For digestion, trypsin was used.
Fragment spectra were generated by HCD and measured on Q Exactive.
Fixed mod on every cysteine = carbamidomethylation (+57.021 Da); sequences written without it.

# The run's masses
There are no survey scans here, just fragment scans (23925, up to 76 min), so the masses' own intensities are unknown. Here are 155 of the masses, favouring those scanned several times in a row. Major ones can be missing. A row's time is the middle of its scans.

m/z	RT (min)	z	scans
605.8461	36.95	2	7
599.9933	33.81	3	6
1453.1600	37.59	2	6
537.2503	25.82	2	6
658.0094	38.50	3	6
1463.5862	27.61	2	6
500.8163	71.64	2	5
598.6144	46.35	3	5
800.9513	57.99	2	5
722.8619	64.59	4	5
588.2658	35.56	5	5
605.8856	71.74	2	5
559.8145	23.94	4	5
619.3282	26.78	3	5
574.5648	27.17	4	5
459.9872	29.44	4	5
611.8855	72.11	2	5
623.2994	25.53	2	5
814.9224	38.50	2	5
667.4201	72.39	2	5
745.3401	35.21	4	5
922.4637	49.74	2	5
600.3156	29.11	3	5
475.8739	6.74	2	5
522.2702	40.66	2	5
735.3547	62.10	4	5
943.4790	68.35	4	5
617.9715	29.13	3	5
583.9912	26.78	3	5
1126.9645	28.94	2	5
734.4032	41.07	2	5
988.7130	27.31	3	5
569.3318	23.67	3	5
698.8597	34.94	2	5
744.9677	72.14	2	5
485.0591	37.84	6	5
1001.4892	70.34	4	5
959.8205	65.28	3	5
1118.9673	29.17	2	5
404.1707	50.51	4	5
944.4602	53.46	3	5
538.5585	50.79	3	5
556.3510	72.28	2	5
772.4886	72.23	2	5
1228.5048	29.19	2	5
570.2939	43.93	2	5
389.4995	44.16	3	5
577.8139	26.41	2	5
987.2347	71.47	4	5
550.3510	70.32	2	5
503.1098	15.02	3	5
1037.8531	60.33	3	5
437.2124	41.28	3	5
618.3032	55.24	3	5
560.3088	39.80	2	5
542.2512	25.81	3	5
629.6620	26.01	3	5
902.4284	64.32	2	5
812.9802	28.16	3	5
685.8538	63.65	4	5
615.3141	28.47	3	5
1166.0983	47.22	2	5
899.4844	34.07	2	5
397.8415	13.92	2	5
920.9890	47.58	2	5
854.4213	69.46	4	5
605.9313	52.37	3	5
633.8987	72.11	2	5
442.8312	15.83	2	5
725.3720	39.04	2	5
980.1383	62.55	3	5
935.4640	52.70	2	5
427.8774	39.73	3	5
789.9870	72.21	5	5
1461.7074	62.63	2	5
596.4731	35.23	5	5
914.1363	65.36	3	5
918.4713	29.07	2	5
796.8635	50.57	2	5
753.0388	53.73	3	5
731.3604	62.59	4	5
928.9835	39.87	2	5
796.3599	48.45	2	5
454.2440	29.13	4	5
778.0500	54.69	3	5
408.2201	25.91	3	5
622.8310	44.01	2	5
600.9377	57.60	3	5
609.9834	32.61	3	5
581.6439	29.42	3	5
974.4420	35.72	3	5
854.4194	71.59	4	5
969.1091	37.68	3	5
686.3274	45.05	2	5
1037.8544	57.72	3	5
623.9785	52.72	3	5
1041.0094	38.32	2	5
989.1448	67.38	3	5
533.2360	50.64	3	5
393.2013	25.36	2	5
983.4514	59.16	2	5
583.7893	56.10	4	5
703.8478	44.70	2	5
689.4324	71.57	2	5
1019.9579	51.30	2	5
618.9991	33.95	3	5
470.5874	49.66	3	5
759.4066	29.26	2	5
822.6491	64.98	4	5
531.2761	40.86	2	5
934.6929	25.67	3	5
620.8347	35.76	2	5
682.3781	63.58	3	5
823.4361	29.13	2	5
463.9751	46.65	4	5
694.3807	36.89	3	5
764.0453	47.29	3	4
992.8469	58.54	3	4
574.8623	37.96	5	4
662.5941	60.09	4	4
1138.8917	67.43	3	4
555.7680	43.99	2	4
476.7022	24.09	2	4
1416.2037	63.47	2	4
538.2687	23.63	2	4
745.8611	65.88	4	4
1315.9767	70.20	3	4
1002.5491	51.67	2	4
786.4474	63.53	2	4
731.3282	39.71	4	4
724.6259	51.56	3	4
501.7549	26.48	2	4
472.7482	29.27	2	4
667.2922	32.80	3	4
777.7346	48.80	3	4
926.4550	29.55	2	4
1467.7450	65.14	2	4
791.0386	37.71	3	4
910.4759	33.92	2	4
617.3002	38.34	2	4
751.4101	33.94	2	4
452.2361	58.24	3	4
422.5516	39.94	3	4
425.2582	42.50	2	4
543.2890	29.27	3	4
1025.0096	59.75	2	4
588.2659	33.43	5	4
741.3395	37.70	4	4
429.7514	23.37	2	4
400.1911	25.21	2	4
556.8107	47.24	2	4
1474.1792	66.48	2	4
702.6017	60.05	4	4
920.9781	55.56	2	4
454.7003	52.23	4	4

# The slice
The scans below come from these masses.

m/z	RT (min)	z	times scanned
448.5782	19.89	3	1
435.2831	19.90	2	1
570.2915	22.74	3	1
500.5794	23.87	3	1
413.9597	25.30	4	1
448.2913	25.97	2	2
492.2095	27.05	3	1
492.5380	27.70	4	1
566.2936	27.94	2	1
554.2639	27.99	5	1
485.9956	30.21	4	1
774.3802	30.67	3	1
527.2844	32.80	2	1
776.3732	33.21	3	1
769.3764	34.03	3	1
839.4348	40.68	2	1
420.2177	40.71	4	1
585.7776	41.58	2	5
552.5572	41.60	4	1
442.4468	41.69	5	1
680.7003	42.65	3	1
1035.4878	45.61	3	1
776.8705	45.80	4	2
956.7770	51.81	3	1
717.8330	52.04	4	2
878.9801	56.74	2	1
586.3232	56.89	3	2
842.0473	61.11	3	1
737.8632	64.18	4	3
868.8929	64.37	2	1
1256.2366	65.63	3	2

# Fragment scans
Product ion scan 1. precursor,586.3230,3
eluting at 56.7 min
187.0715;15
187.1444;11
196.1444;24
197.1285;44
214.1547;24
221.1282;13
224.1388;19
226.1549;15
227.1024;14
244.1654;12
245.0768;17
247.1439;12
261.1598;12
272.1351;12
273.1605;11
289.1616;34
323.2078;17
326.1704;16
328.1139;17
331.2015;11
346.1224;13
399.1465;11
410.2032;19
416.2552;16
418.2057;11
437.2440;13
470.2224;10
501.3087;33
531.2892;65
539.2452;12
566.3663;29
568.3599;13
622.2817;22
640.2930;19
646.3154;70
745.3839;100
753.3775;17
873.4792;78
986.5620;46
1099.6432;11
Suggested sequence: QLADETLLKVDLENR
Estimated confidence: 99%
Peak annotations: 187.0715 (internal AD), 214.1547 (a2), 224.1388 (b2-H2O), 245.0768 (internal DE), 272.1351 (y2-NH3), 289.1616 (y2), 328.1139 (internal DET-H2O), 346.1224 (internal DET), 410.2032 (b4-H2O), 418.2057 (y3), 437.2440 (y7++), 531.2892 (y4), 539.2452 (b5-H2O), 640.2930 (b6-H2O), 646.3154 (y5), 745.3839 (y6), 753.3775 (b7-H2O), 873.4792 (y7), 986.5620 (y8), 1099.6432 (y9)

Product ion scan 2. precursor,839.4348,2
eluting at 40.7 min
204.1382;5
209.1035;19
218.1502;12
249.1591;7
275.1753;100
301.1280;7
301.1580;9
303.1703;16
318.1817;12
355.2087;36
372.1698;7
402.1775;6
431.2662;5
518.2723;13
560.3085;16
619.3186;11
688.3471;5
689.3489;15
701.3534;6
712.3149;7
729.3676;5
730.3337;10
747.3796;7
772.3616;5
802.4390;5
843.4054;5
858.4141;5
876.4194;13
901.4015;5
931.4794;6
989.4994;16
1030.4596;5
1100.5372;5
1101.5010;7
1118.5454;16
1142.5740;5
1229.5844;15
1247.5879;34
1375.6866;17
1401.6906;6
Suggested sequence: (+26)-LYKEELEQTYHAK
Estimated confidence: 85%
Peak annotations: 209.1035 (internal HA), 218.1502 (y2), 275.1753 (a2), 301.1280 (internal YH), 303.1703 (b2), 355.2087 (y3), 372.1698 (internal YHA), 402.1775 (internal TYH), 431.2662 (b3), 518.2723 (y4), 560.3085 (b4), 619.3186 (y5), 688.3471 (y11++), 689.3489 (b5), 729.3676 (y6-H2O), 747.3796 (y6), 802.4390 (b6), 858.4141 (y7-H2O), 876.4194 (y7), 931.4794 (b7), 989.4994 (y8), 1100.5372 (y9-H2O), 1118.5454 (y9), 1142.5740 (b9-H2O), 1229.5844 (y10-H2O), 1247.5879 (y10), 1375.6866 (y11)

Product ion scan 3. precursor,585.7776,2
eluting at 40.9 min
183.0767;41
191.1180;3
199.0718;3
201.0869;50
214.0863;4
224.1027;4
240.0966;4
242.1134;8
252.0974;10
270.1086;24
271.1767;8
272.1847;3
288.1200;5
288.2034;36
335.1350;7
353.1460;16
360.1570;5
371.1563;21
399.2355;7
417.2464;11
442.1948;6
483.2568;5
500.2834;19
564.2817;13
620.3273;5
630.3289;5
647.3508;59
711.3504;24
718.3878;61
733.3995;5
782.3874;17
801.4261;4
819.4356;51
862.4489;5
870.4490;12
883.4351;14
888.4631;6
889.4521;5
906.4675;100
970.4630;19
Suggested sequence: (ac)-ASSTAYMELR
Estimated confidence: 90%
Peak annotations: 183.0767 (b2-H2O), 201.0869 (b2), 270.1086 (b3-H2O), 271.1767 (y2-NH3), 288.1200 (b3), 288.2034 (y2), 371.1563 (b4-H2O), 399.2355 (y3-H2O), 417.2464 (y3), 442.1948 (b5-H2O), 711.3504 (y5), 782.3874 (y6), 883.4351 (y7), 970.4630 (y8)

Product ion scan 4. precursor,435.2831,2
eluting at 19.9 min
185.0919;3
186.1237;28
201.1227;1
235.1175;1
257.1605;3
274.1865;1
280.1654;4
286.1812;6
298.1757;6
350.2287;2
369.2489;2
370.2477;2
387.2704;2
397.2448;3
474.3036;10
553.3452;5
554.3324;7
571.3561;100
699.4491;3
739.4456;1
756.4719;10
Suggested sequence: LGKPSLVR
Estimated confidence: 99%
Peak annotations: 185.0919 (internal PS), 186.1237 (internal GK), 201.1227 (internal SL), 257.1605 (y2-NH3), 274.1865 (y2), 280.1654 (internal PSL-H2O), 286.1812 (y5++), 298.1757 (internal PSL), 350.2287 (y6++), 370.2477 (y3-NH3), 387.2704 (y3), 397.2448 (internal PSLV), 474.3036 (y4), 553.3452 (y5-H2O), 554.3324 (y5-NH3), 571.3561 (y5), 699.4491 (y6), 739.4456 (y7-NH3), 756.4719 (y7)

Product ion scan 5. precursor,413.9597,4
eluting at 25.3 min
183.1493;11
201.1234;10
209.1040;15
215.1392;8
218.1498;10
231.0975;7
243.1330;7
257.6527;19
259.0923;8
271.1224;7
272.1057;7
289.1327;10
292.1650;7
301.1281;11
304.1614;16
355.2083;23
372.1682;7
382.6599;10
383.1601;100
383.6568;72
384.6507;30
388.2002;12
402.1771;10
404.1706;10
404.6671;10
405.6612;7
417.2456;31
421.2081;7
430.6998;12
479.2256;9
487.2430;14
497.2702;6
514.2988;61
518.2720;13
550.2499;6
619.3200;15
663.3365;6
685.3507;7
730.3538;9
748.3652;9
Compared with scan 2, this peptide measures about 25.05 Da lighter. Shared peaks include that scan's y2, y3, y4 and y5.
Suggested sequence: LYKEELEQ(deam)TYHAK
Estimated confidence: 98%
Peak annotations: 201.1234 (y2-NH3), 218.1498 (y2), 355.2083 (y3), 372.1682 (internal YHA), 402.1771 (internal TYH), 421.2081 (internal YKE), 479.2256 (b11+++), 518.2720 (y4), 550.2499 (internal YKEE), 619.3200 (y5), 663.3365 (b5), 730.3538 (y6-H2O), 748.3652 (y6)

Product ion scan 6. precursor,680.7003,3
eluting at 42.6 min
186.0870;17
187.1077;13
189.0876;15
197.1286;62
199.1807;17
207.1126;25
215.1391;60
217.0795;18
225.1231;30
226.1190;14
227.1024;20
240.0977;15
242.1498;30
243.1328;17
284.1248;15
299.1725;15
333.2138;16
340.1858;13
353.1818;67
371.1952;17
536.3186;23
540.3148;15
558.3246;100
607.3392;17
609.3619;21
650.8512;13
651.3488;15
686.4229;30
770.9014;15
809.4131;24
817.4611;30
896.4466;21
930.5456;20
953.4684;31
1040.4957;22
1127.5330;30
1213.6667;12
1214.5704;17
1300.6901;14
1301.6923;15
Suggested sequence: EIQLQQSGT(fo)ELVKPGASVK
Estimated confidence: 35%
Peak annotations: 187.1077 (internal SV), 215.1391 (a2), 225.1231 (b2-H2O), 226.1190 (internal PGA), 242.1498 (internal IQ), 243.1328 (b2), 333.2138 (y3), 353.1818 (b3-H2O), 371.1952 (b3), 540.3148 (y6-H2O), 558.3246 (y6), 607.3392 (y12++), 650.8512 (y13++), 651.3488 (y13++ 13C), 686.4229 (y7), 809.4131 (b7-H2O), 1213.6667 (y12), 1300.6901 (y13), 1301.6923 (y13 13C)

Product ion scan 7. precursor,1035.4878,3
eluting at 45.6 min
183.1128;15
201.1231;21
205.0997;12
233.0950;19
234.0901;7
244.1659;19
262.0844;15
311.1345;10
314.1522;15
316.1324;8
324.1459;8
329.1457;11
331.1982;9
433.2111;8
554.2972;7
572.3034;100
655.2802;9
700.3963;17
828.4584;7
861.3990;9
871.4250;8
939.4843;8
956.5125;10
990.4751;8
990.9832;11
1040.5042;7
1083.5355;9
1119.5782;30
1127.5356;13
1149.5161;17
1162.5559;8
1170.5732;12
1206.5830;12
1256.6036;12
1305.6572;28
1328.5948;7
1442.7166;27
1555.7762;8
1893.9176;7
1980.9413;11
Suggested sequence: VTMTCTASSSVSSSYLHWYQQKPGSSPK
Estimated confidence: 99%
Peak annotations: 183.1128 (b2-H2O), 201.1231 (b2), 205.0997 (internal TM-CO), 233.0950 (internal TM), 234.0901 (internal TC-CO), 244.1659 (y2), 262.0844 (internal TC), 314.1522 (b3-H2O), 324.1459 (internal HW), 329.1457 (internal PGSS), 331.1982 (y3), 433.2111 (b4), 554.2972 (y6-H2O), 572.3034 (y6), 700.3963 (y7), 828.4584 (y8), 939.4843 (y9-NH3), 956.5125 (y9), 990.4751 (y17++), 990.9832 (y17++ 13C), 1083.5355 (y19++), 1119.5782 (y10), 1170.5732 (y21++), 1256.6036 (y23++), 1305.6572 (y11), 1442.7166 (y12)

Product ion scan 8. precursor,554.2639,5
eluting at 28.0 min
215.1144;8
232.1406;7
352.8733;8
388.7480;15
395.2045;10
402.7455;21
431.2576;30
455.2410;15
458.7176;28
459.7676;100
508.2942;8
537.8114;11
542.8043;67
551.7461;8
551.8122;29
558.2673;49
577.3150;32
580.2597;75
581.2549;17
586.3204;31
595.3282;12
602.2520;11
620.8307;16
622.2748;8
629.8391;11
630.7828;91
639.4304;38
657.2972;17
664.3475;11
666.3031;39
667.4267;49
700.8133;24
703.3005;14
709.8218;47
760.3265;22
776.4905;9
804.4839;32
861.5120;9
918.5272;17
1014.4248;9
Suggested sequence: RVLGQLHGGPSSCSATGADRSDYYGR
Estimated confidence: 99%
Peak annotations: 215.1144 (y2-NH3), 232.1406 (y2), 395.2045 (y3), 402.7455 (b7++), 431.2576 (b8++), 458.7176 (y7++), 459.7676 (b9++), 508.2942 (b10++), 542.8043 (b11-H2O++), 551.7461 (y9++), 551.8122 (b11++), 558.2673 (y4), 580.2597 (y10++), 586.3204 (b12-H2O++), 595.3282 (b12++), 622.2748 (y11-NH3++), 630.7828 (y11++), 639.4304 (a6), 657.2972 (y12-H2O++), 666.3031 (y12++), 667.4267 (b6), 700.8133 (y13-H2O++), 709.8218 (y13++), 760.3265 (y6), 776.4905 (a7), 804.4839 (b7), 861.5120 (b8), 918.5272 (b9), 1014.4248 (y8-NH3)

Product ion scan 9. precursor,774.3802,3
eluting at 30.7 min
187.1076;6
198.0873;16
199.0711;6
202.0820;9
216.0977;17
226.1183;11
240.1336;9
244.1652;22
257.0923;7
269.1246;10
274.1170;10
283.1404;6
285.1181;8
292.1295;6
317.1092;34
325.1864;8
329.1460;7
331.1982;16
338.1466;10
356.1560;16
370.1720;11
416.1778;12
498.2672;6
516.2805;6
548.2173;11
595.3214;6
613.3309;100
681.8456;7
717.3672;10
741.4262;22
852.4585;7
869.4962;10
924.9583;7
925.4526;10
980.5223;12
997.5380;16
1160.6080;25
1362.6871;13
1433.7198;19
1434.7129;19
Suggested sequence: ASQSVSNDVAW(ox)YQQKPGQSPK
Estimated confidence: 90%
Peak annotations: 187.1076 (internal SV), 198.0873 (internal SQ-H2O), 202.0820 (internal SN), 216.0977 (internal SQ), 244.1652 (y2), 269.1246 (b3-H2O), 274.1170 (internal AW(ox)), 283.1404 (internal PGQ), 292.1295 (internal YQ), 317.1092 (internal SND), 329.1460 (internal NDV), 331.1982 (y3), 356.1560 (b4-H2O), 370.1720 (internal PGQS), 416.1778 (internal VSND), 498.2672 (y5-H2O), 516.2805 (y5), 595.3214 (y6-H2O), 613.3309 (y6), 681.8456 (y11++), 717.3672 (y12++), 741.4262 (y7), 852.4585 (y8-NH3), 869.4962 (y8), 924.9583 (y16++), 925.4526 (y16++ 13C), 980.5223 (y9-NH3), 997.5380 (y9), 1160.6080 (y10), 1362.6871 (y11), 1433.7198 (y12), 1434.7129 (y12 13C)

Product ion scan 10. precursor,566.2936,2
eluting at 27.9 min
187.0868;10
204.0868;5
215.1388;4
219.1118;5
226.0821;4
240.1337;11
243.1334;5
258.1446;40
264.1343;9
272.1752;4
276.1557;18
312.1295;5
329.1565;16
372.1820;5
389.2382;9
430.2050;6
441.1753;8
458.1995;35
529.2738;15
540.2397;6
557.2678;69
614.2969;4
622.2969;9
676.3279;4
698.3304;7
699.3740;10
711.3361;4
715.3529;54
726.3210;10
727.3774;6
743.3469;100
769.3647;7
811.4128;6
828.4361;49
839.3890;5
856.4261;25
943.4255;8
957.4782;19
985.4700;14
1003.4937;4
Suggested sequence: RGDEVWIEK
Estimated confidence: 99%
Peak annotations: 215.1388 (internal IE-CO), 243.1334 (internal IE), 258.1446 (y2-H2O), 276.1557 (y2), 312.1295 (b3-NH3), 329.1565 (b3), 389.2382 (y3), 430.2050 (a4), 441.1753 (b4-NH3), 458.1995 (b4), 529.2738 (a5), 540.2397 (b5-NH3), 557.2678 (b5), 715.3529 (a6), 726.3210 (b6-NH3), 743.3469 (b6), 828.4361 (a7), 856.4261 (b7), 957.4782 (a8), 985.4700 (b8)

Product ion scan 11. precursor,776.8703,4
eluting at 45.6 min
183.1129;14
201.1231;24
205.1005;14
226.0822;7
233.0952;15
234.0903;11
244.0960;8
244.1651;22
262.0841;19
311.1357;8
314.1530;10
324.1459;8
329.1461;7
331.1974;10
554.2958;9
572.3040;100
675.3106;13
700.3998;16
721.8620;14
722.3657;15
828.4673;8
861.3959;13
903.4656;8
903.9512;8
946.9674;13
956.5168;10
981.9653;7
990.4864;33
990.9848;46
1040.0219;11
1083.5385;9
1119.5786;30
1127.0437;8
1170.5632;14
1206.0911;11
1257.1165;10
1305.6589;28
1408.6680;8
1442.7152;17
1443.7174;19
The same neutral mass as scan 7, at another charge and at about the same time. The peaks in common include that scan's y8, y9, y10, y11, y12, y17++, y19++ and y21++.
Suggested sequence: VTMTCTASSSVSSSYLHWYQQKPGSSPK
Estimated confidence: 99%
Peak annotations: 183.1129 (b2-H2O), 201.1231 (b2), 205.1005 (internal TM-CO), 233.0952 (internal TM), 234.0903 (internal TC-CO), 244.1651 (y2), 262.0841 (internal TC), 314.1530 (b3-H2O), 324.1459 (internal HW), 329.1461 (internal PGSS), 331.1974 (y3), 554.2958 (y6-H2O), 572.3040 (y6), 700.3998 (y7), 721.8620 (y12++), 722.3657 (y12++ 13C), 828.4673 (y8), 946.9674 (y16++), 956.5168 (y9), 981.9653 (y17-NH3++), 990.4864 (y17++), 990.9848 (y17++ 13C), 1040.0219 (y18++), 1083.5385 (y19++), 1119.5786 (y10), 1127.0437 (y20++), 1170.5632 (y21++), 1206.0911 (y22++), 1305.6589 (y11), 1442.7152 (y12), 1443.7174 (y12 13C)

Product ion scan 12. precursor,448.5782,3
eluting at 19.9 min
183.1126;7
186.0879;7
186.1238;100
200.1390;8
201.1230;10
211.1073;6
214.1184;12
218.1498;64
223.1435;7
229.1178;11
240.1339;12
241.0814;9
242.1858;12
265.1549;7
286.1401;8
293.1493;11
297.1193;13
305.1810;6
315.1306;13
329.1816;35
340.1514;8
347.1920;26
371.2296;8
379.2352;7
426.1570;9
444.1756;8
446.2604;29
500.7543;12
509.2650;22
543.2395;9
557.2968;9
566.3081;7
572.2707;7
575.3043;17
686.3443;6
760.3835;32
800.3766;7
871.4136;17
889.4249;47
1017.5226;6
Suggested sequence: NVLKEGQEVEAK
Estimated confidence: 99%
Peak annotations: 186.0879 (internal GQ), 186.1238 (a2), 200.1390 (y2-H2O), 201.1230 (y2-NH3), 211.1073 (internal EV-H2O), 214.1184 (b2), 218.1498 (y2), 229.1178 (internal EV), 242.1858 (internal LK), 297.1193 (internal EGQ-H2O), 315.1306 (internal EGQ), 329.1816 (y3-H2O), 347.1920 (y3), 371.2296 (internal LKE), 444.1756 (internal EGQE), 446.2604 (y4), 500.7543 (y9-NH3++), 509.2650 (y9++), 557.2968 (y5-H2O), 575.3043 (y5), 760.3835 (y7), 871.4136 (y8-H2O), 889.4249 (y8), 1017.5226 (y9)

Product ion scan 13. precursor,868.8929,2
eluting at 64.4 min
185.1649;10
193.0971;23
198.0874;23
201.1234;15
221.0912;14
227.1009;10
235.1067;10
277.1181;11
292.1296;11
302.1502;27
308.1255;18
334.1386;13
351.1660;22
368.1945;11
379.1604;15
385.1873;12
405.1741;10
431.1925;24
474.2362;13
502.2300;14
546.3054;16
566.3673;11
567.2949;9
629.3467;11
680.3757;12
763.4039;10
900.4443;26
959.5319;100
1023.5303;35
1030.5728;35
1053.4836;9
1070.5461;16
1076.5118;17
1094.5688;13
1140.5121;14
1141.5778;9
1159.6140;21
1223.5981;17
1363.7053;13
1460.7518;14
Suggested sequence: ASGYAFSSSWM(ox)NWVK
Estimated confidence: 90%
Peak annotations: 198.0874 (b3-H2O), 351.1660 (a4), 379.1604 (b4), 546.3054 (y4), 1053.4836 (y8), 1076.5118 (y9-CH4SO), 1140.5121 (y9)

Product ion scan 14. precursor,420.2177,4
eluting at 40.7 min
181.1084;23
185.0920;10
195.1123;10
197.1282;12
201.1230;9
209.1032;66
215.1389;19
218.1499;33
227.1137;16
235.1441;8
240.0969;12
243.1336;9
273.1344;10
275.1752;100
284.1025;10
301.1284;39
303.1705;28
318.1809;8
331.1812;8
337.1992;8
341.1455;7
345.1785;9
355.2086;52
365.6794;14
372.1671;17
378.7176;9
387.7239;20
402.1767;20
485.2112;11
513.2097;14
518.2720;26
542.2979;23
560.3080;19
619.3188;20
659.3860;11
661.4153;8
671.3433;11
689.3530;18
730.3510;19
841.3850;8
Same neutral mass as scan 2, in a different charge state and at about the same time. Recurring here: that scan's b2, b4, b5, y2, y3, y4 and y5.
Suggested sequence: (+26)-LYKEELEQTYHAK
Estimated confidence: 85%
Peak annotations: 181.1084 (internal HA-CO), 201.1230 (y2-NH3), 209.1032 (internal HA), 215.1389 (internal EL-CO), 218.1499 (y2), 243.1336 (internal EL), 273.1344 (internal YH-CO), 275.1752 (a2), 301.1284 (internal YH), 303.1705 (b2), 337.1992 (y3-H2O), 345.1785 (b5++), 355.2086 (y3), 365.6794 (y6-NH3++), 372.1671 (internal YHA), 402.1767 (internal TYH), 518.2720 (y4), 542.2979 (b4-H2O), 560.3080 (b4), 619.3188 (y5), 671.3433 (b5-H2O), 689.3530 (b5), 730.3510 (y6-NH3)

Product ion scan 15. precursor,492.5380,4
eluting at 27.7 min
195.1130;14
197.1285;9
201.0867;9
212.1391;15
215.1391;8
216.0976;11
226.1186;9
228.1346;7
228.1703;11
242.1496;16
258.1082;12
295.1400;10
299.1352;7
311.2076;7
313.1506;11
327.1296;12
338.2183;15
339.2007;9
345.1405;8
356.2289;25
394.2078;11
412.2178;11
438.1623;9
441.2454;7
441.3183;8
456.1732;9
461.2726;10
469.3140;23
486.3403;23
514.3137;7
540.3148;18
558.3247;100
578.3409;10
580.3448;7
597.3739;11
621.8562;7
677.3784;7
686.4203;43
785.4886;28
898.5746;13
Suggested sequence: KVQLQQSGAELVKPGASVK
Estimated confidence: 99%
Peak annotations: 201.0867 (internal AE), 216.0976 (internal QS), 226.1186 (internal PGA), 228.1346 (internal VQ), 228.1703 (b2), 242.1496 (internal QL), 258.1082 (internal GAE), 313.1506 (internal PGAS), 338.2183 (b3-H2O), 339.2007 (b3-NH3), 345.1405 (internal SGAE), 356.2289 (b3), 412.2178 (internal PGASV), 441.3183 (a4), 461.2726 (y5), 469.3140 (b4), 514.3137 (y10++), 540.3148 (y6-H2O), 558.3247 (y6), 578.3409 (y12++), 580.3448 (b5-NH3), 597.3739 (b5), 621.8562 (y13++), 677.3784 (y14-NH3++), 686.4203 (y7), 785.4886 (y8), 898.5746 (y9)

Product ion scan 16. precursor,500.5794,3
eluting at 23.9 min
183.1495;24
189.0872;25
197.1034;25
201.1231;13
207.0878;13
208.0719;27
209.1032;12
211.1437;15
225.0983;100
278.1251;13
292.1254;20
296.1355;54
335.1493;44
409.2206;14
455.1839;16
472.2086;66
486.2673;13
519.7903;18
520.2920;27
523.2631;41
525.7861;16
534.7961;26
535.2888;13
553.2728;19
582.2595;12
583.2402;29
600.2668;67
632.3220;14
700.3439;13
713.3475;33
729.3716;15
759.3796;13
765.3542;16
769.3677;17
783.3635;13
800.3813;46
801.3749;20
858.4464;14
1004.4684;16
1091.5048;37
Suggested sequence: SHALSGFSLQHCR
Estimated confidence: 99%
Peak annotations: 197.1034 (a2), 201.1231 (internal LS), 207.0878 (b2-H2O), 209.1032 (internal HA), 225.0983 (b2), 278.1251 (b3-H2O), 292.1254 (y4-NH3++), 296.1355 (b3), 335.1493 (y2), 409.2206 (b4), 455.1839 (y3-NH3), 472.2086 (y3), 553.2728 (b6), 582.2595 (y4-H2O), 583.2402 (y4-NH3), 600.2668 (y4), 700.3439 (b7), 713.3475 (y5), 769.3677 (b8-H2O), 783.3635 (y6-NH3), 800.3813 (y6), 1004.4684 (y8), 1091.5048 (y9)

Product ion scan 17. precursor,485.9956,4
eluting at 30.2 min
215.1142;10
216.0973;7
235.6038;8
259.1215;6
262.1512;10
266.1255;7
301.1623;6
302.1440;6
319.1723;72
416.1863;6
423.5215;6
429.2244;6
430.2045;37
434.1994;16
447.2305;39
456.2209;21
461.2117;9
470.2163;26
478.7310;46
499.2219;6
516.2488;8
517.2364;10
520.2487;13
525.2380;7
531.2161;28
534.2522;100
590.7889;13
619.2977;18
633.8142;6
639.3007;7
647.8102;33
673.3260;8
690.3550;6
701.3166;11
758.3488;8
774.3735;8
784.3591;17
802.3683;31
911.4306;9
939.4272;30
Suggested sequence: SGDRN(deam)GLTHQLGGLSQGSR
Estimated confidence: 98%
Peak annotations: 215.1142 (y4-H2O++), 216.0973 (internal SQ), 259.1215 (y5-NH3++), 262.1512 (y2), 266.1255 (internal HQ), 301.1623 (y3-H2O), 302.1440 (y3-NH3), 319.1723 (y3), 416.1863 (b4), 429.2244 (y4-H2O), 430.2045 (y4-NH3), 447.2305 (y4), 461.2117 (b9-H2O++), 470.2163 (b9++), 516.2488 (y5-H2O), 517.2364 (y5-NH3), 525.2380 (b10-H2O++), 531.2161 (b5), 534.2522 (b10++), 590.7889 (b11++), 619.2977 (b12++), 639.3007 (b13-NH3++), 647.8102 (b13++), 673.3260 (a7), 701.3166 (b7), 774.3735 (a8), 784.3591 (b8-H2O), 802.3683 (b8), 911.4306 (a9), 939.4272 (b9)

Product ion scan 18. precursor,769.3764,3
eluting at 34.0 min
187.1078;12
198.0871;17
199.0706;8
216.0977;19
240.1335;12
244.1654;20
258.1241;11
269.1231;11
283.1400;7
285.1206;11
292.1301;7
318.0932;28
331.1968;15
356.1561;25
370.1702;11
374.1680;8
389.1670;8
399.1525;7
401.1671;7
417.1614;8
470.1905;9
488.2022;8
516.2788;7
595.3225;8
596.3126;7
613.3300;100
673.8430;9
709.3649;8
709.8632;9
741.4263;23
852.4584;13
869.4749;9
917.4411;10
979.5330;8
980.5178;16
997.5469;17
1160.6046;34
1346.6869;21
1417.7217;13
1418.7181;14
Relative to scan 9, the neutral mass is about 15.01 Da lighter. Shared peaks include scan 9's y2, y3, y5, y6, y7, y9 and y10. Moved by the same mass, divided by the ion's charge: that scan's y16++ to 917.4411.
Suggested sequence: ASQSVSN(deam)DVAWYQQKPGQSPK
Estimated confidence: 90%
Peak annotations: 187.1078 (internal SV), 198.0871 (internal SQ-H2O), 216.0977 (internal SQ), 244.1654 (y2), 258.1241 (internal AW), 269.1231 (b3-H2O), 283.1400 (internal PGQ), 292.1301 (internal YQ), 318.0932 (internal SN(deam)D), 331.1968 (y3), 356.1561 (b4-H2O), 370.1702 (internal PGQS), 374.1680 (b4), 389.1670 (internal SVSN(deam)), 401.1671 (internal N(deam)DVA), 417.1614 (internal VSN(deam)D), 516.2788 (y5), 595.3225 (y6-H2O), 613.3300 (y6), 673.8430 (y11++), 709.3649 (y12++), 709.8632 (y12++ 13C), 741.4263 (y7), 852.4584 (y8-NH3), 869.4749 (y8), 917.4411 (y16++), 979.5330 (y9-H2O), 980.5178 (y9-NH3), 997.5469 (y9), 1160.6046 (y10), 1346.6869 (y11), 1417.7217 (y12), 1418.7181 (y12 13C)

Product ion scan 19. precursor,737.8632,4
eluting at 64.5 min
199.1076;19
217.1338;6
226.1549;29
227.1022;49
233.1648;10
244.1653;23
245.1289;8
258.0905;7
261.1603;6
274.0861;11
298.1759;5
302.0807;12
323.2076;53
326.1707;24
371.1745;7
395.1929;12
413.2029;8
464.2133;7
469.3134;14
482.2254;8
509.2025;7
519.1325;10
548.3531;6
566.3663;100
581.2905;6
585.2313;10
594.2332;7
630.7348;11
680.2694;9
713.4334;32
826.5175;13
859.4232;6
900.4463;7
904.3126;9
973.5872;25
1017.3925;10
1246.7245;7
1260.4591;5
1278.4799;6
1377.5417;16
Suggested sequence: (+26)-DCGCKPCICTVPEVSSVFIFPPKPK
Estimated confidence: 85%
Peak annotations: 199.1076 (internal PE-CO), 217.1338 (internal FP-CO), 226.1549 (y2-H2O), 227.1022 (internal PE), 233.1648 (internal FI-CO), 244.1653 (y2), 245.1289 (internal FP), 258.0905 (internal PC), 261.1603 (internal FI), 274.0861 (a2), 298.1759 (internal TVP), 302.0807 (b2), 323.2076 (internal PPK), 326.1707 (internal VPE), 371.1745 (internal PCI), 413.2029 (internal PEVS), 469.3134 (y4), 509.2025 (b8++), 519.1325 (b4), 566.3663 (y5), 630.7348 (b10-H2O++), 680.2694 (b11-H2O++), 713.4334 (y6), 826.5175 (y7), 904.3126 (b7), 973.5872 (y8), 1017.3925 (b8), 1246.7245 (y11), 1260.4591 (b10-H2O), 1278.4799 (b10), 1377.5417 (b11)

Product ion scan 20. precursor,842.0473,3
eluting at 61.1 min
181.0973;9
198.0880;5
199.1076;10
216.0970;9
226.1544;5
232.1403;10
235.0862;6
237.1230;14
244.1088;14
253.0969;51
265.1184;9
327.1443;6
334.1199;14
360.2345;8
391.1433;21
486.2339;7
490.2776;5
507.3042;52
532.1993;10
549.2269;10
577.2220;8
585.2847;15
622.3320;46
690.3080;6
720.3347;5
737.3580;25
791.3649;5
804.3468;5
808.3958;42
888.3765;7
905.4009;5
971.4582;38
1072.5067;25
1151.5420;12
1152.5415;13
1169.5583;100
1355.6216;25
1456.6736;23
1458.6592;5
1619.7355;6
Suggested sequence: WM(ox)GWINTYTGEPTYADDFKGR
Estimated confidence: 98%
Peak annotations: 181.0973 (internal PT-H2O), 198.0880 (internal NT-H2O), 199.1076 (internal PT), 216.0970 (internal NT), 232.1403 (y2), 237.1230 (internal TY-CO), 244.1088 (internal GW), 265.1184 (internal TY), 327.1443 (b3-CH4SO), 334.1199 (b2), 360.2345 (y3), 391.1433 (b3), 486.2339 (y8++), 490.2776 (y4-NH3), 507.3042 (y4), 549.2269 (a4), 577.2220 (b4), 585.2847 (y10++), 622.3320 (y5), 690.3080 (b5), 720.3347 (y6-NH3), 737.3580 (y6), 791.3649 (y7-NH3), 804.3468 (b6), 808.3958 (y7), 888.3765 (b7-NH3), 905.4009 (b7), 971.4582 (y8), 1072.5067 (y9), 1151.5420 (y10-H2O), 1152.5415 (y10-NH3), 1169.5583 (y10), 1355.6216 (y12), 1456.6736 (y13), 1619.7355 (y14)

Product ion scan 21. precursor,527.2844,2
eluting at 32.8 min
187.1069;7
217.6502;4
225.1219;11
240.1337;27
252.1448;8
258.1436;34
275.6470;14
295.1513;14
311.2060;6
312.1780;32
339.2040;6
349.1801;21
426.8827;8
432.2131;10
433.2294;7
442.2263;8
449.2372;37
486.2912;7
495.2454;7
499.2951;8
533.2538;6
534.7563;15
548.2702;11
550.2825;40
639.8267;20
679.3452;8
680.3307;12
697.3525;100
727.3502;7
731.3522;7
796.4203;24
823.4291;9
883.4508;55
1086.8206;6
Suggested sequence: GLSVFTHHR
Estimated confidence: 99%
Peak annotations: 187.1069 (internal SV), 240.1337 (b3-H2O), 258.1436 (b3), 275.6470 (y4++), 295.1513 (y2-NH3), 312.1780 (y2), 339.2040 (b4-H2O), 349.1801 (y5++), 432.2131 (y3-NH3), 433.2294 (y7-H2O++), 442.2263 (y7++), 449.2372 (y3), 533.2538 (y4-NH3), 550.2825 (y4), 679.3452 (y5-H2O), 680.3307 (y5-NH3), 697.3525 (y5), 796.4203 (y6), 883.4508 (y7)

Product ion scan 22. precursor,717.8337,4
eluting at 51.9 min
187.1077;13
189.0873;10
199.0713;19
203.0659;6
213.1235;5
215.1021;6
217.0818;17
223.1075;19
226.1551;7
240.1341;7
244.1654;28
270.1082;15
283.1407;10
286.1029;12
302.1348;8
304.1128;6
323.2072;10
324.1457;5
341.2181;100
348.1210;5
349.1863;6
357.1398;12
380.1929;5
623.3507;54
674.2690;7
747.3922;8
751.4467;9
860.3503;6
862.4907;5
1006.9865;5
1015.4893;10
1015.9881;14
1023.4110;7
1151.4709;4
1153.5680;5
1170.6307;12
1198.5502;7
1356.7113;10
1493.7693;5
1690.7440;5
Suggested sequence: ASESVDSYGNSFMHWYQQKPGQPPK
Estimated confidence: 90%
Peak annotations: 187.1077 (internal SV), 189.0873 (internal SE-CO), 199.0713 (internal SE-H2O), 203.0659 (internal DS), 215.1021 (internal VD), 217.0818 (internal SE), 226.1551 (y2-H2O), 244.1654 (y2), 270.1082 (b3-H2O), 283.1407 (internal PGQ), 286.1029 (internal SES-H2O), 302.1348 (internal SVD), 304.1128 (internal SES), 323.2072 (y3-H2O), 324.1457 (internal HW), 341.2181 (y3), 357.1398 (b4-H2O), 380.1929 (internal PGQP), 623.3507 (y6), 747.3922 (y12++), 751.4467 (y7), 1006.9865 (y17-NH3++), 1015.4893 (y17++), 1015.9881 (y17++ 13C), 1170.6307 (y10), 1356.7113 (y11), 1493.7693 (y12)

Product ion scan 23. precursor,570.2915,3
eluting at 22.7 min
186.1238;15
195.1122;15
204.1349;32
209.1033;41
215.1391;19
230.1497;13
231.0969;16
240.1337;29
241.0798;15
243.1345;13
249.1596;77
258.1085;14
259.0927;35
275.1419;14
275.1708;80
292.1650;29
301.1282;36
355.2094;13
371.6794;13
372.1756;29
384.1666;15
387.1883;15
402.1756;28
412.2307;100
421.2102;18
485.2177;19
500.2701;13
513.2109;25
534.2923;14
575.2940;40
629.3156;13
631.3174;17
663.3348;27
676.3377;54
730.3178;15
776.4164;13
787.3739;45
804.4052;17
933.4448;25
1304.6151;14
Suggested sequence: unidentified

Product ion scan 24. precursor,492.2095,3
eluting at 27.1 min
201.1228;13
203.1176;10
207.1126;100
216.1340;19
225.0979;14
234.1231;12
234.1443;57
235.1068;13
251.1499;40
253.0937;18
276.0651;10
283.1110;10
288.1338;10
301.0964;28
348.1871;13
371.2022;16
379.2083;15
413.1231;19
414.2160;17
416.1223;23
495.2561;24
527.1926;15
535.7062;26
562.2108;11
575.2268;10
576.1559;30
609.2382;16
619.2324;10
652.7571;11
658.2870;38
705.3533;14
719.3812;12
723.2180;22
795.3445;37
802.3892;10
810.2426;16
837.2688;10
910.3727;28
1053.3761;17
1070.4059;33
Suggested sequence: VASFCDHM(diox)FNSK
Estimated confidence: 90%
Peak annotations: 216.1340 (y2-H2O), 234.1443 (y2), 348.1871 (y3), 413.1231 (internal CDH), 416.1223 (internal DHM(diox)), 495.2561 (y4), 527.1926 (y8-NH3++), 535.7062 (y8++), 562.2108 (internal HM(diox)FN), 576.1559 (internal CDHM(diox)), 609.2382 (y9++), 652.7571 (y10++), 658.2870 (y5), 795.3445 (y6), 910.3727 (y7), 1053.3761 (y8-NH3), 1070.4059 (y8)

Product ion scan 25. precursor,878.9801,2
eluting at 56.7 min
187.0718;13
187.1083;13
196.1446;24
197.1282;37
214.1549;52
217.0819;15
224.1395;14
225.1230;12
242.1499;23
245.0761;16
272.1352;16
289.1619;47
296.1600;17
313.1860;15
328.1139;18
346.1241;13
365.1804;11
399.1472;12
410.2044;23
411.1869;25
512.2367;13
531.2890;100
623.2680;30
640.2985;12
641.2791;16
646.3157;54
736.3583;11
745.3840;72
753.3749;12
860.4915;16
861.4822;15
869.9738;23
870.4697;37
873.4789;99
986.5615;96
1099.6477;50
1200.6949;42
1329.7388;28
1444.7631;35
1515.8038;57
The same neutral mass as scan 1, in a different charge state and at about the same time. Shared peaks include scan 1's y2, y4, y5, y6, y7, y8 and y9.
Suggested sequence: QLADETLLKVDLENR
Estimated confidence: 99%
Peak annotations: 187.0718 (internal AD), 214.1549 (a2), 217.0819 (internal DE-CO), 224.1395 (b2-H2O), 225.1230 (b2-NH3), 242.1499 (b2), 245.0761 (internal DE), 272.1352 (y2-NH3), 289.1619 (y2), 296.1600 (b3-NH3), 313.1860 (b3), 328.1139 (internal DET-H2O), 346.1241 (internal DET), 410.2044 (b4-H2O), 411.1869 (b4-NH3), 531.2890 (y4), 640.2985 (b6-H2O), 641.2791 (b6-NH3), 646.3157 (y5), 745.3840 (y6), 753.3749 (b7-H2O), 869.9738 (prec-H2O++), 870.4697 (prec-NH3++), 873.4789 (y7), 986.5615 (y8), 1099.6477 (y9), 1200.6949 (y10), 1329.7388 (y11), 1444.7631 (y12), 1515.8038 (y13)

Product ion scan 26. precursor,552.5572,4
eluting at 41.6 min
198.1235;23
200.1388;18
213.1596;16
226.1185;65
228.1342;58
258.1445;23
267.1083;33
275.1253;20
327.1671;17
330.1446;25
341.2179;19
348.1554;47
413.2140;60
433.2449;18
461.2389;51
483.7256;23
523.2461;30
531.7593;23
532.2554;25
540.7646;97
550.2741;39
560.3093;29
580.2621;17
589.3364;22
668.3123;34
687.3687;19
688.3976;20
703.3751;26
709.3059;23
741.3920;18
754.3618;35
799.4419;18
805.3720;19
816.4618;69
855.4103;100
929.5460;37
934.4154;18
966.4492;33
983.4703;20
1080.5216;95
Suggested sequence: INLKPSYLVVPQTGFHHEK
Estimated confidence: 99%
Peak annotations: 198.1235 (internal PQ-CO), 200.1388 (a2), 213.1596 (internal LV), 226.1185 (internal PQ), 228.1342 (b2), 258.1445 (y2-H2O), 267.1083 (internal HE), 275.1253 (internal HH), 327.1671 (internal PQT), 330.1446 (internal PSY-H2O), 341.2179 (b3), 348.1554 (internal PSY), 413.2140 (y3), 461.2389 (internal PSYL), 483.7256 (y8-NH3++), 531.7593 (y9-H2O++), 540.7646 (y9++), 550.2741 (y4), 560.3093 (internal PSYLV), 668.3123 (internal PQTGFH), 687.3687 (y12-H2O++), 754.3618 (y6), 799.4419 (b7-NH3), 816.4618 (b7), 855.4103 (y7), 929.5460 (b8), 966.4492 (y8-NH3), 983.4703 (y8), 1080.5216 (y9)

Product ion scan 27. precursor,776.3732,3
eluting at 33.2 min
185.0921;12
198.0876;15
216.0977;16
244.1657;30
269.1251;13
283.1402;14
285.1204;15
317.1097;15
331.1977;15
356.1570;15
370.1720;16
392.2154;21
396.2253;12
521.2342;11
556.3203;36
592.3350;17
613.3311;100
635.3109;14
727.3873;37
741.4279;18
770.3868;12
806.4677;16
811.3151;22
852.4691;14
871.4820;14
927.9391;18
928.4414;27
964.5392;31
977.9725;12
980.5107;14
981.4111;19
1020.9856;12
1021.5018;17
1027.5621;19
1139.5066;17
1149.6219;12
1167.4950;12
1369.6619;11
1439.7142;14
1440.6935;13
Suggested sequence: ASQSVSNDVAWYQQKPGQSPK + a sodium ion in place of a proton (+21.982 Da) (site open)
Estimated confidence: 40%
Peak annotations: 244.1657 (y2), 269.1251 (b3-H2O), 283.1402 (internal PGQ), 331.1977 (y3), 356.1570 (b4-H2O), 370.1720 (internal PGQS), 613.3311 (y6), 741.4279 (y7), 811.3151 (b8), 852.4691 (y8-NH3), 927.9391 (y16++), 928.4414 (y16++ 13C), 980.5107 (y9-NH3), 981.4111 (b10), 1020.9856 (y18++), 1139.5066 (a11), 1167.4950 (b11)

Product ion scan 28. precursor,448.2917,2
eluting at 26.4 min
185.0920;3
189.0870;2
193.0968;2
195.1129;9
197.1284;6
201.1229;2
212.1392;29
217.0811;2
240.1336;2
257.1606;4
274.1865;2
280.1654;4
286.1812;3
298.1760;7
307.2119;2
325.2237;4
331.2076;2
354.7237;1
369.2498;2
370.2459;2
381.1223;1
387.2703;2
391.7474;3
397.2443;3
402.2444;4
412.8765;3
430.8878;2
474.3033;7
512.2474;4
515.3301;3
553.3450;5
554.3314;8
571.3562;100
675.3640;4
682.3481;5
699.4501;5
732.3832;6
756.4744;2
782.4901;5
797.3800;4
Relative to scan 4, this peptide measures about 26.02 Da heavier. Recurring here: that scan's y2, y3, y4, y5, y5++, y6 and y7.
Suggested sequence: (+26)-LGKPSLVR
Estimated confidence: 70%
Peak annotations: 185.0920 (internal PS), 197.1284 (b2), 201.1229 (internal SL), 257.1606 (y2-NH3), 274.1865 (y2), 280.1654 (internal PSL-H2O), 286.1812 (y5++), 298.1760 (internal PSL), 307.2119 (b3-H2O), 325.2237 (b3), 370.2459 (y3-NH3), 387.2703 (y3), 397.2443 (internal PSLV), 474.3033 (y4), 553.3450 (y5-H2O), 554.3314 (y5-NH3), 571.3562 (y5), 699.4501 (y6), 756.4744 (y7)

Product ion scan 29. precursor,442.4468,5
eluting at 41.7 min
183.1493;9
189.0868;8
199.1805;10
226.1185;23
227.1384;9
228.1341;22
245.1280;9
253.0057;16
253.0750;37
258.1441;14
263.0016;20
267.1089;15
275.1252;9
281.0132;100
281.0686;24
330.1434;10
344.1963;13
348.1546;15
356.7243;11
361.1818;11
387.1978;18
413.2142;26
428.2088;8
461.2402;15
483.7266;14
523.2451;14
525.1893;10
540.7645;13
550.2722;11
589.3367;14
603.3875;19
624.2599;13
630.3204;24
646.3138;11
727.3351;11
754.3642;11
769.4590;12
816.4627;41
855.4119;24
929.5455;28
Suggested sequence: INLKPSYLVVPQTGFHHEK selected as M+1
Estimated confidence: 90%
Peak annotations: 228.1341 (b2), 258.1441 (y2-H2O), 330.1434 (internal PSY-H2O), 348.1546 (internal PSY), 413.2142 (y3), 428.2088 (y7++), 461.2402 (internal PSYL), 483.7266 (y8-NH3++), 540.7645 (y9++), 550.2722 (y4), 754.3642 (y6), 816.4627 (b7), 855.4119 (y7), 929.5455 (b8)

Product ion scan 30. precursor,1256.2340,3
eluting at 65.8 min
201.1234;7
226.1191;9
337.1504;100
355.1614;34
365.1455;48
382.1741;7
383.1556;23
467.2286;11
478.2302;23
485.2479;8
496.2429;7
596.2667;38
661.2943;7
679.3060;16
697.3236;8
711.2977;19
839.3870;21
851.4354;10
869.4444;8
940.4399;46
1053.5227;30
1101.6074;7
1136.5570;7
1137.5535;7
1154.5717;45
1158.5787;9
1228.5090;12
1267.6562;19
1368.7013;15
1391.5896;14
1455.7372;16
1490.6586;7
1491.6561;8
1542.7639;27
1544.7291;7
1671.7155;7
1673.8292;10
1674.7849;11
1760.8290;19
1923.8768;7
Suggested sequence: MYFLTANHCGMTTAAIASSM(ox)VVYWNYQNSTCR selected as M+2
Estimated confidence: 25%
Other candidates: MYFLTANHCGM(ox)TTAAIASSMVVYWNYQNSTCR selected as M+2 20%; M(ox)YFLTANHCGMTTAAIASSMVVYWNYQNSTCR selected as M+2 10%
Too few site-determining ions to place the modification firmly.
Peak annotations, taking the likeliest candidate: 1228.5090 (y9), 1391.5896 (y10), 1490.6586 (y11), 1491.6561 (b26-H2O++), 1923.8768 (b18-H2O)

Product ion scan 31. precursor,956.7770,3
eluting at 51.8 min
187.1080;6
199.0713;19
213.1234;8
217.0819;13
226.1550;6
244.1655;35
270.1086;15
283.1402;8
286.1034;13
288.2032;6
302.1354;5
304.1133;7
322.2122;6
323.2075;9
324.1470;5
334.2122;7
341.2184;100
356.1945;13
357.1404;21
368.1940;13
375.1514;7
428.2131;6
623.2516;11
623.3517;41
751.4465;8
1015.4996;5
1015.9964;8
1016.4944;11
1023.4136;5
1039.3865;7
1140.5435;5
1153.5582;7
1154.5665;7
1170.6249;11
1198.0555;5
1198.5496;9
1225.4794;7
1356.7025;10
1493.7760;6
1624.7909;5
The same neutral mass as scan 22, at another charge and at about the same time. The peaks in common include scan 22's y2, y3, y6, y7, y10, y11, y12 and y17++.
Suggested sequence: ASESVDSYGNSFMHWYQQKPGQPPK
Estimated confidence: 99%
Peak annotations: 187.1080 (internal SV), 199.0713 (internal SE-H2O), 217.0819 (internal SE), 226.1550 (y2-H2O), 244.1655 (y2), 270.1086 (b3-H2O), 283.1402 (internal PGQ), 286.1034 (internal SES-H2O), 302.1354 (internal SVD), 304.1133 (internal SES), 323.2075 (y3-H2O), 324.1470 (internal HW), 341.2184 (y3), 357.1404 (b4-H2O), 375.1514 (b4), 623.3517 (y6), 751.4465 (y7), 1015.4996 (y17++), 1015.9964 (y17++ 13C), 1016.4944 (y17++ 13C2), 1140.5435 (y19++), 1170.6249 (y10), 1198.0555 (y20++), 1198.5496 (y20++ 13C), 1356.7025 (y11), 1493.7760 (y12), 1624.7909 (y13)

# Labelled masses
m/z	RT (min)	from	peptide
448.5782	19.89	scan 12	NVLKEGQEVEAK
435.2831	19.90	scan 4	LGKPSLVR
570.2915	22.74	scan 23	unlabelled
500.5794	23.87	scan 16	SHALSGFSLQHCR
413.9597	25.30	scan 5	LYKEELEQ(deam)TYHAK
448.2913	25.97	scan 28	(+26)-LGKPSLVR (uncertain)
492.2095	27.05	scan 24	VASFCDHM(diox)FNSK
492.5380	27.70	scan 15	KVQLQQSGAELVKPGASVK
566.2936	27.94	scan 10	RGDEVWIEK
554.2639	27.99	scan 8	RVLGQLHGGPSSCSATGADRSDYYGR
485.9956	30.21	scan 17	SGDRN(deam)GLTHQLGGLSQGSR
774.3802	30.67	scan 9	ASQSVSNDVAW(ox)YQQKPGQSPK
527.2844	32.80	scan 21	GLSVFTHHR
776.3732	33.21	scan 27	ASQSVSNDVAWYQQKPGQSPK with a sodium ion in place of a proton (+21.982 Da) (unlocalised) (only a guess)
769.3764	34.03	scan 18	ASQSVSN(deam)DVAWYQQKPGQSPK
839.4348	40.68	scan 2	(+26)-LYKEELEQTYHAK
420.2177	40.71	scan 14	(+26)-LYKEELEQTYHAK
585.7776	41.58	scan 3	(ac)-ASSTAYMELR
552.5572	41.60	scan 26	INLKPSYLVVPQTGFHHEK
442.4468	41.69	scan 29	INLKPSYLVVPQTGFHHEK selected as M+1
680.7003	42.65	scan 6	EIQLQQSGT(fo)ELVKPGASVK (only a guess)
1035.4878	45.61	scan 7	VTMTCTASSSVSSSYLHWYQQKPGSSPK
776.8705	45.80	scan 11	VTMTCTASSSVSSSYLHWYQQKPGSSPK
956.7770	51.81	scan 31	ASESVDSYGNSFMHWYQQKPGQPPK
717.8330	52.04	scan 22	ASESVDSYGNSFMHWYQQKPGQPPK
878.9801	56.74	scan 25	QLADETLLKVDLENR
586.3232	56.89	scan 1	QLADETLLKVDLENR
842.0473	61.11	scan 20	WM(ox)GWINTYTGEPTYADDFKGR
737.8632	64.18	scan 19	(+26)-DCGCKPCICTVPEVSSVFIFPPKPK
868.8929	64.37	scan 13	ASGYAFSSSWM(ox)NWVK
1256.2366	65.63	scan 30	MYFLTANHCGMTTAAIASSM(ox)VVYWNYQNSTCR selected as M+2 (only a guess)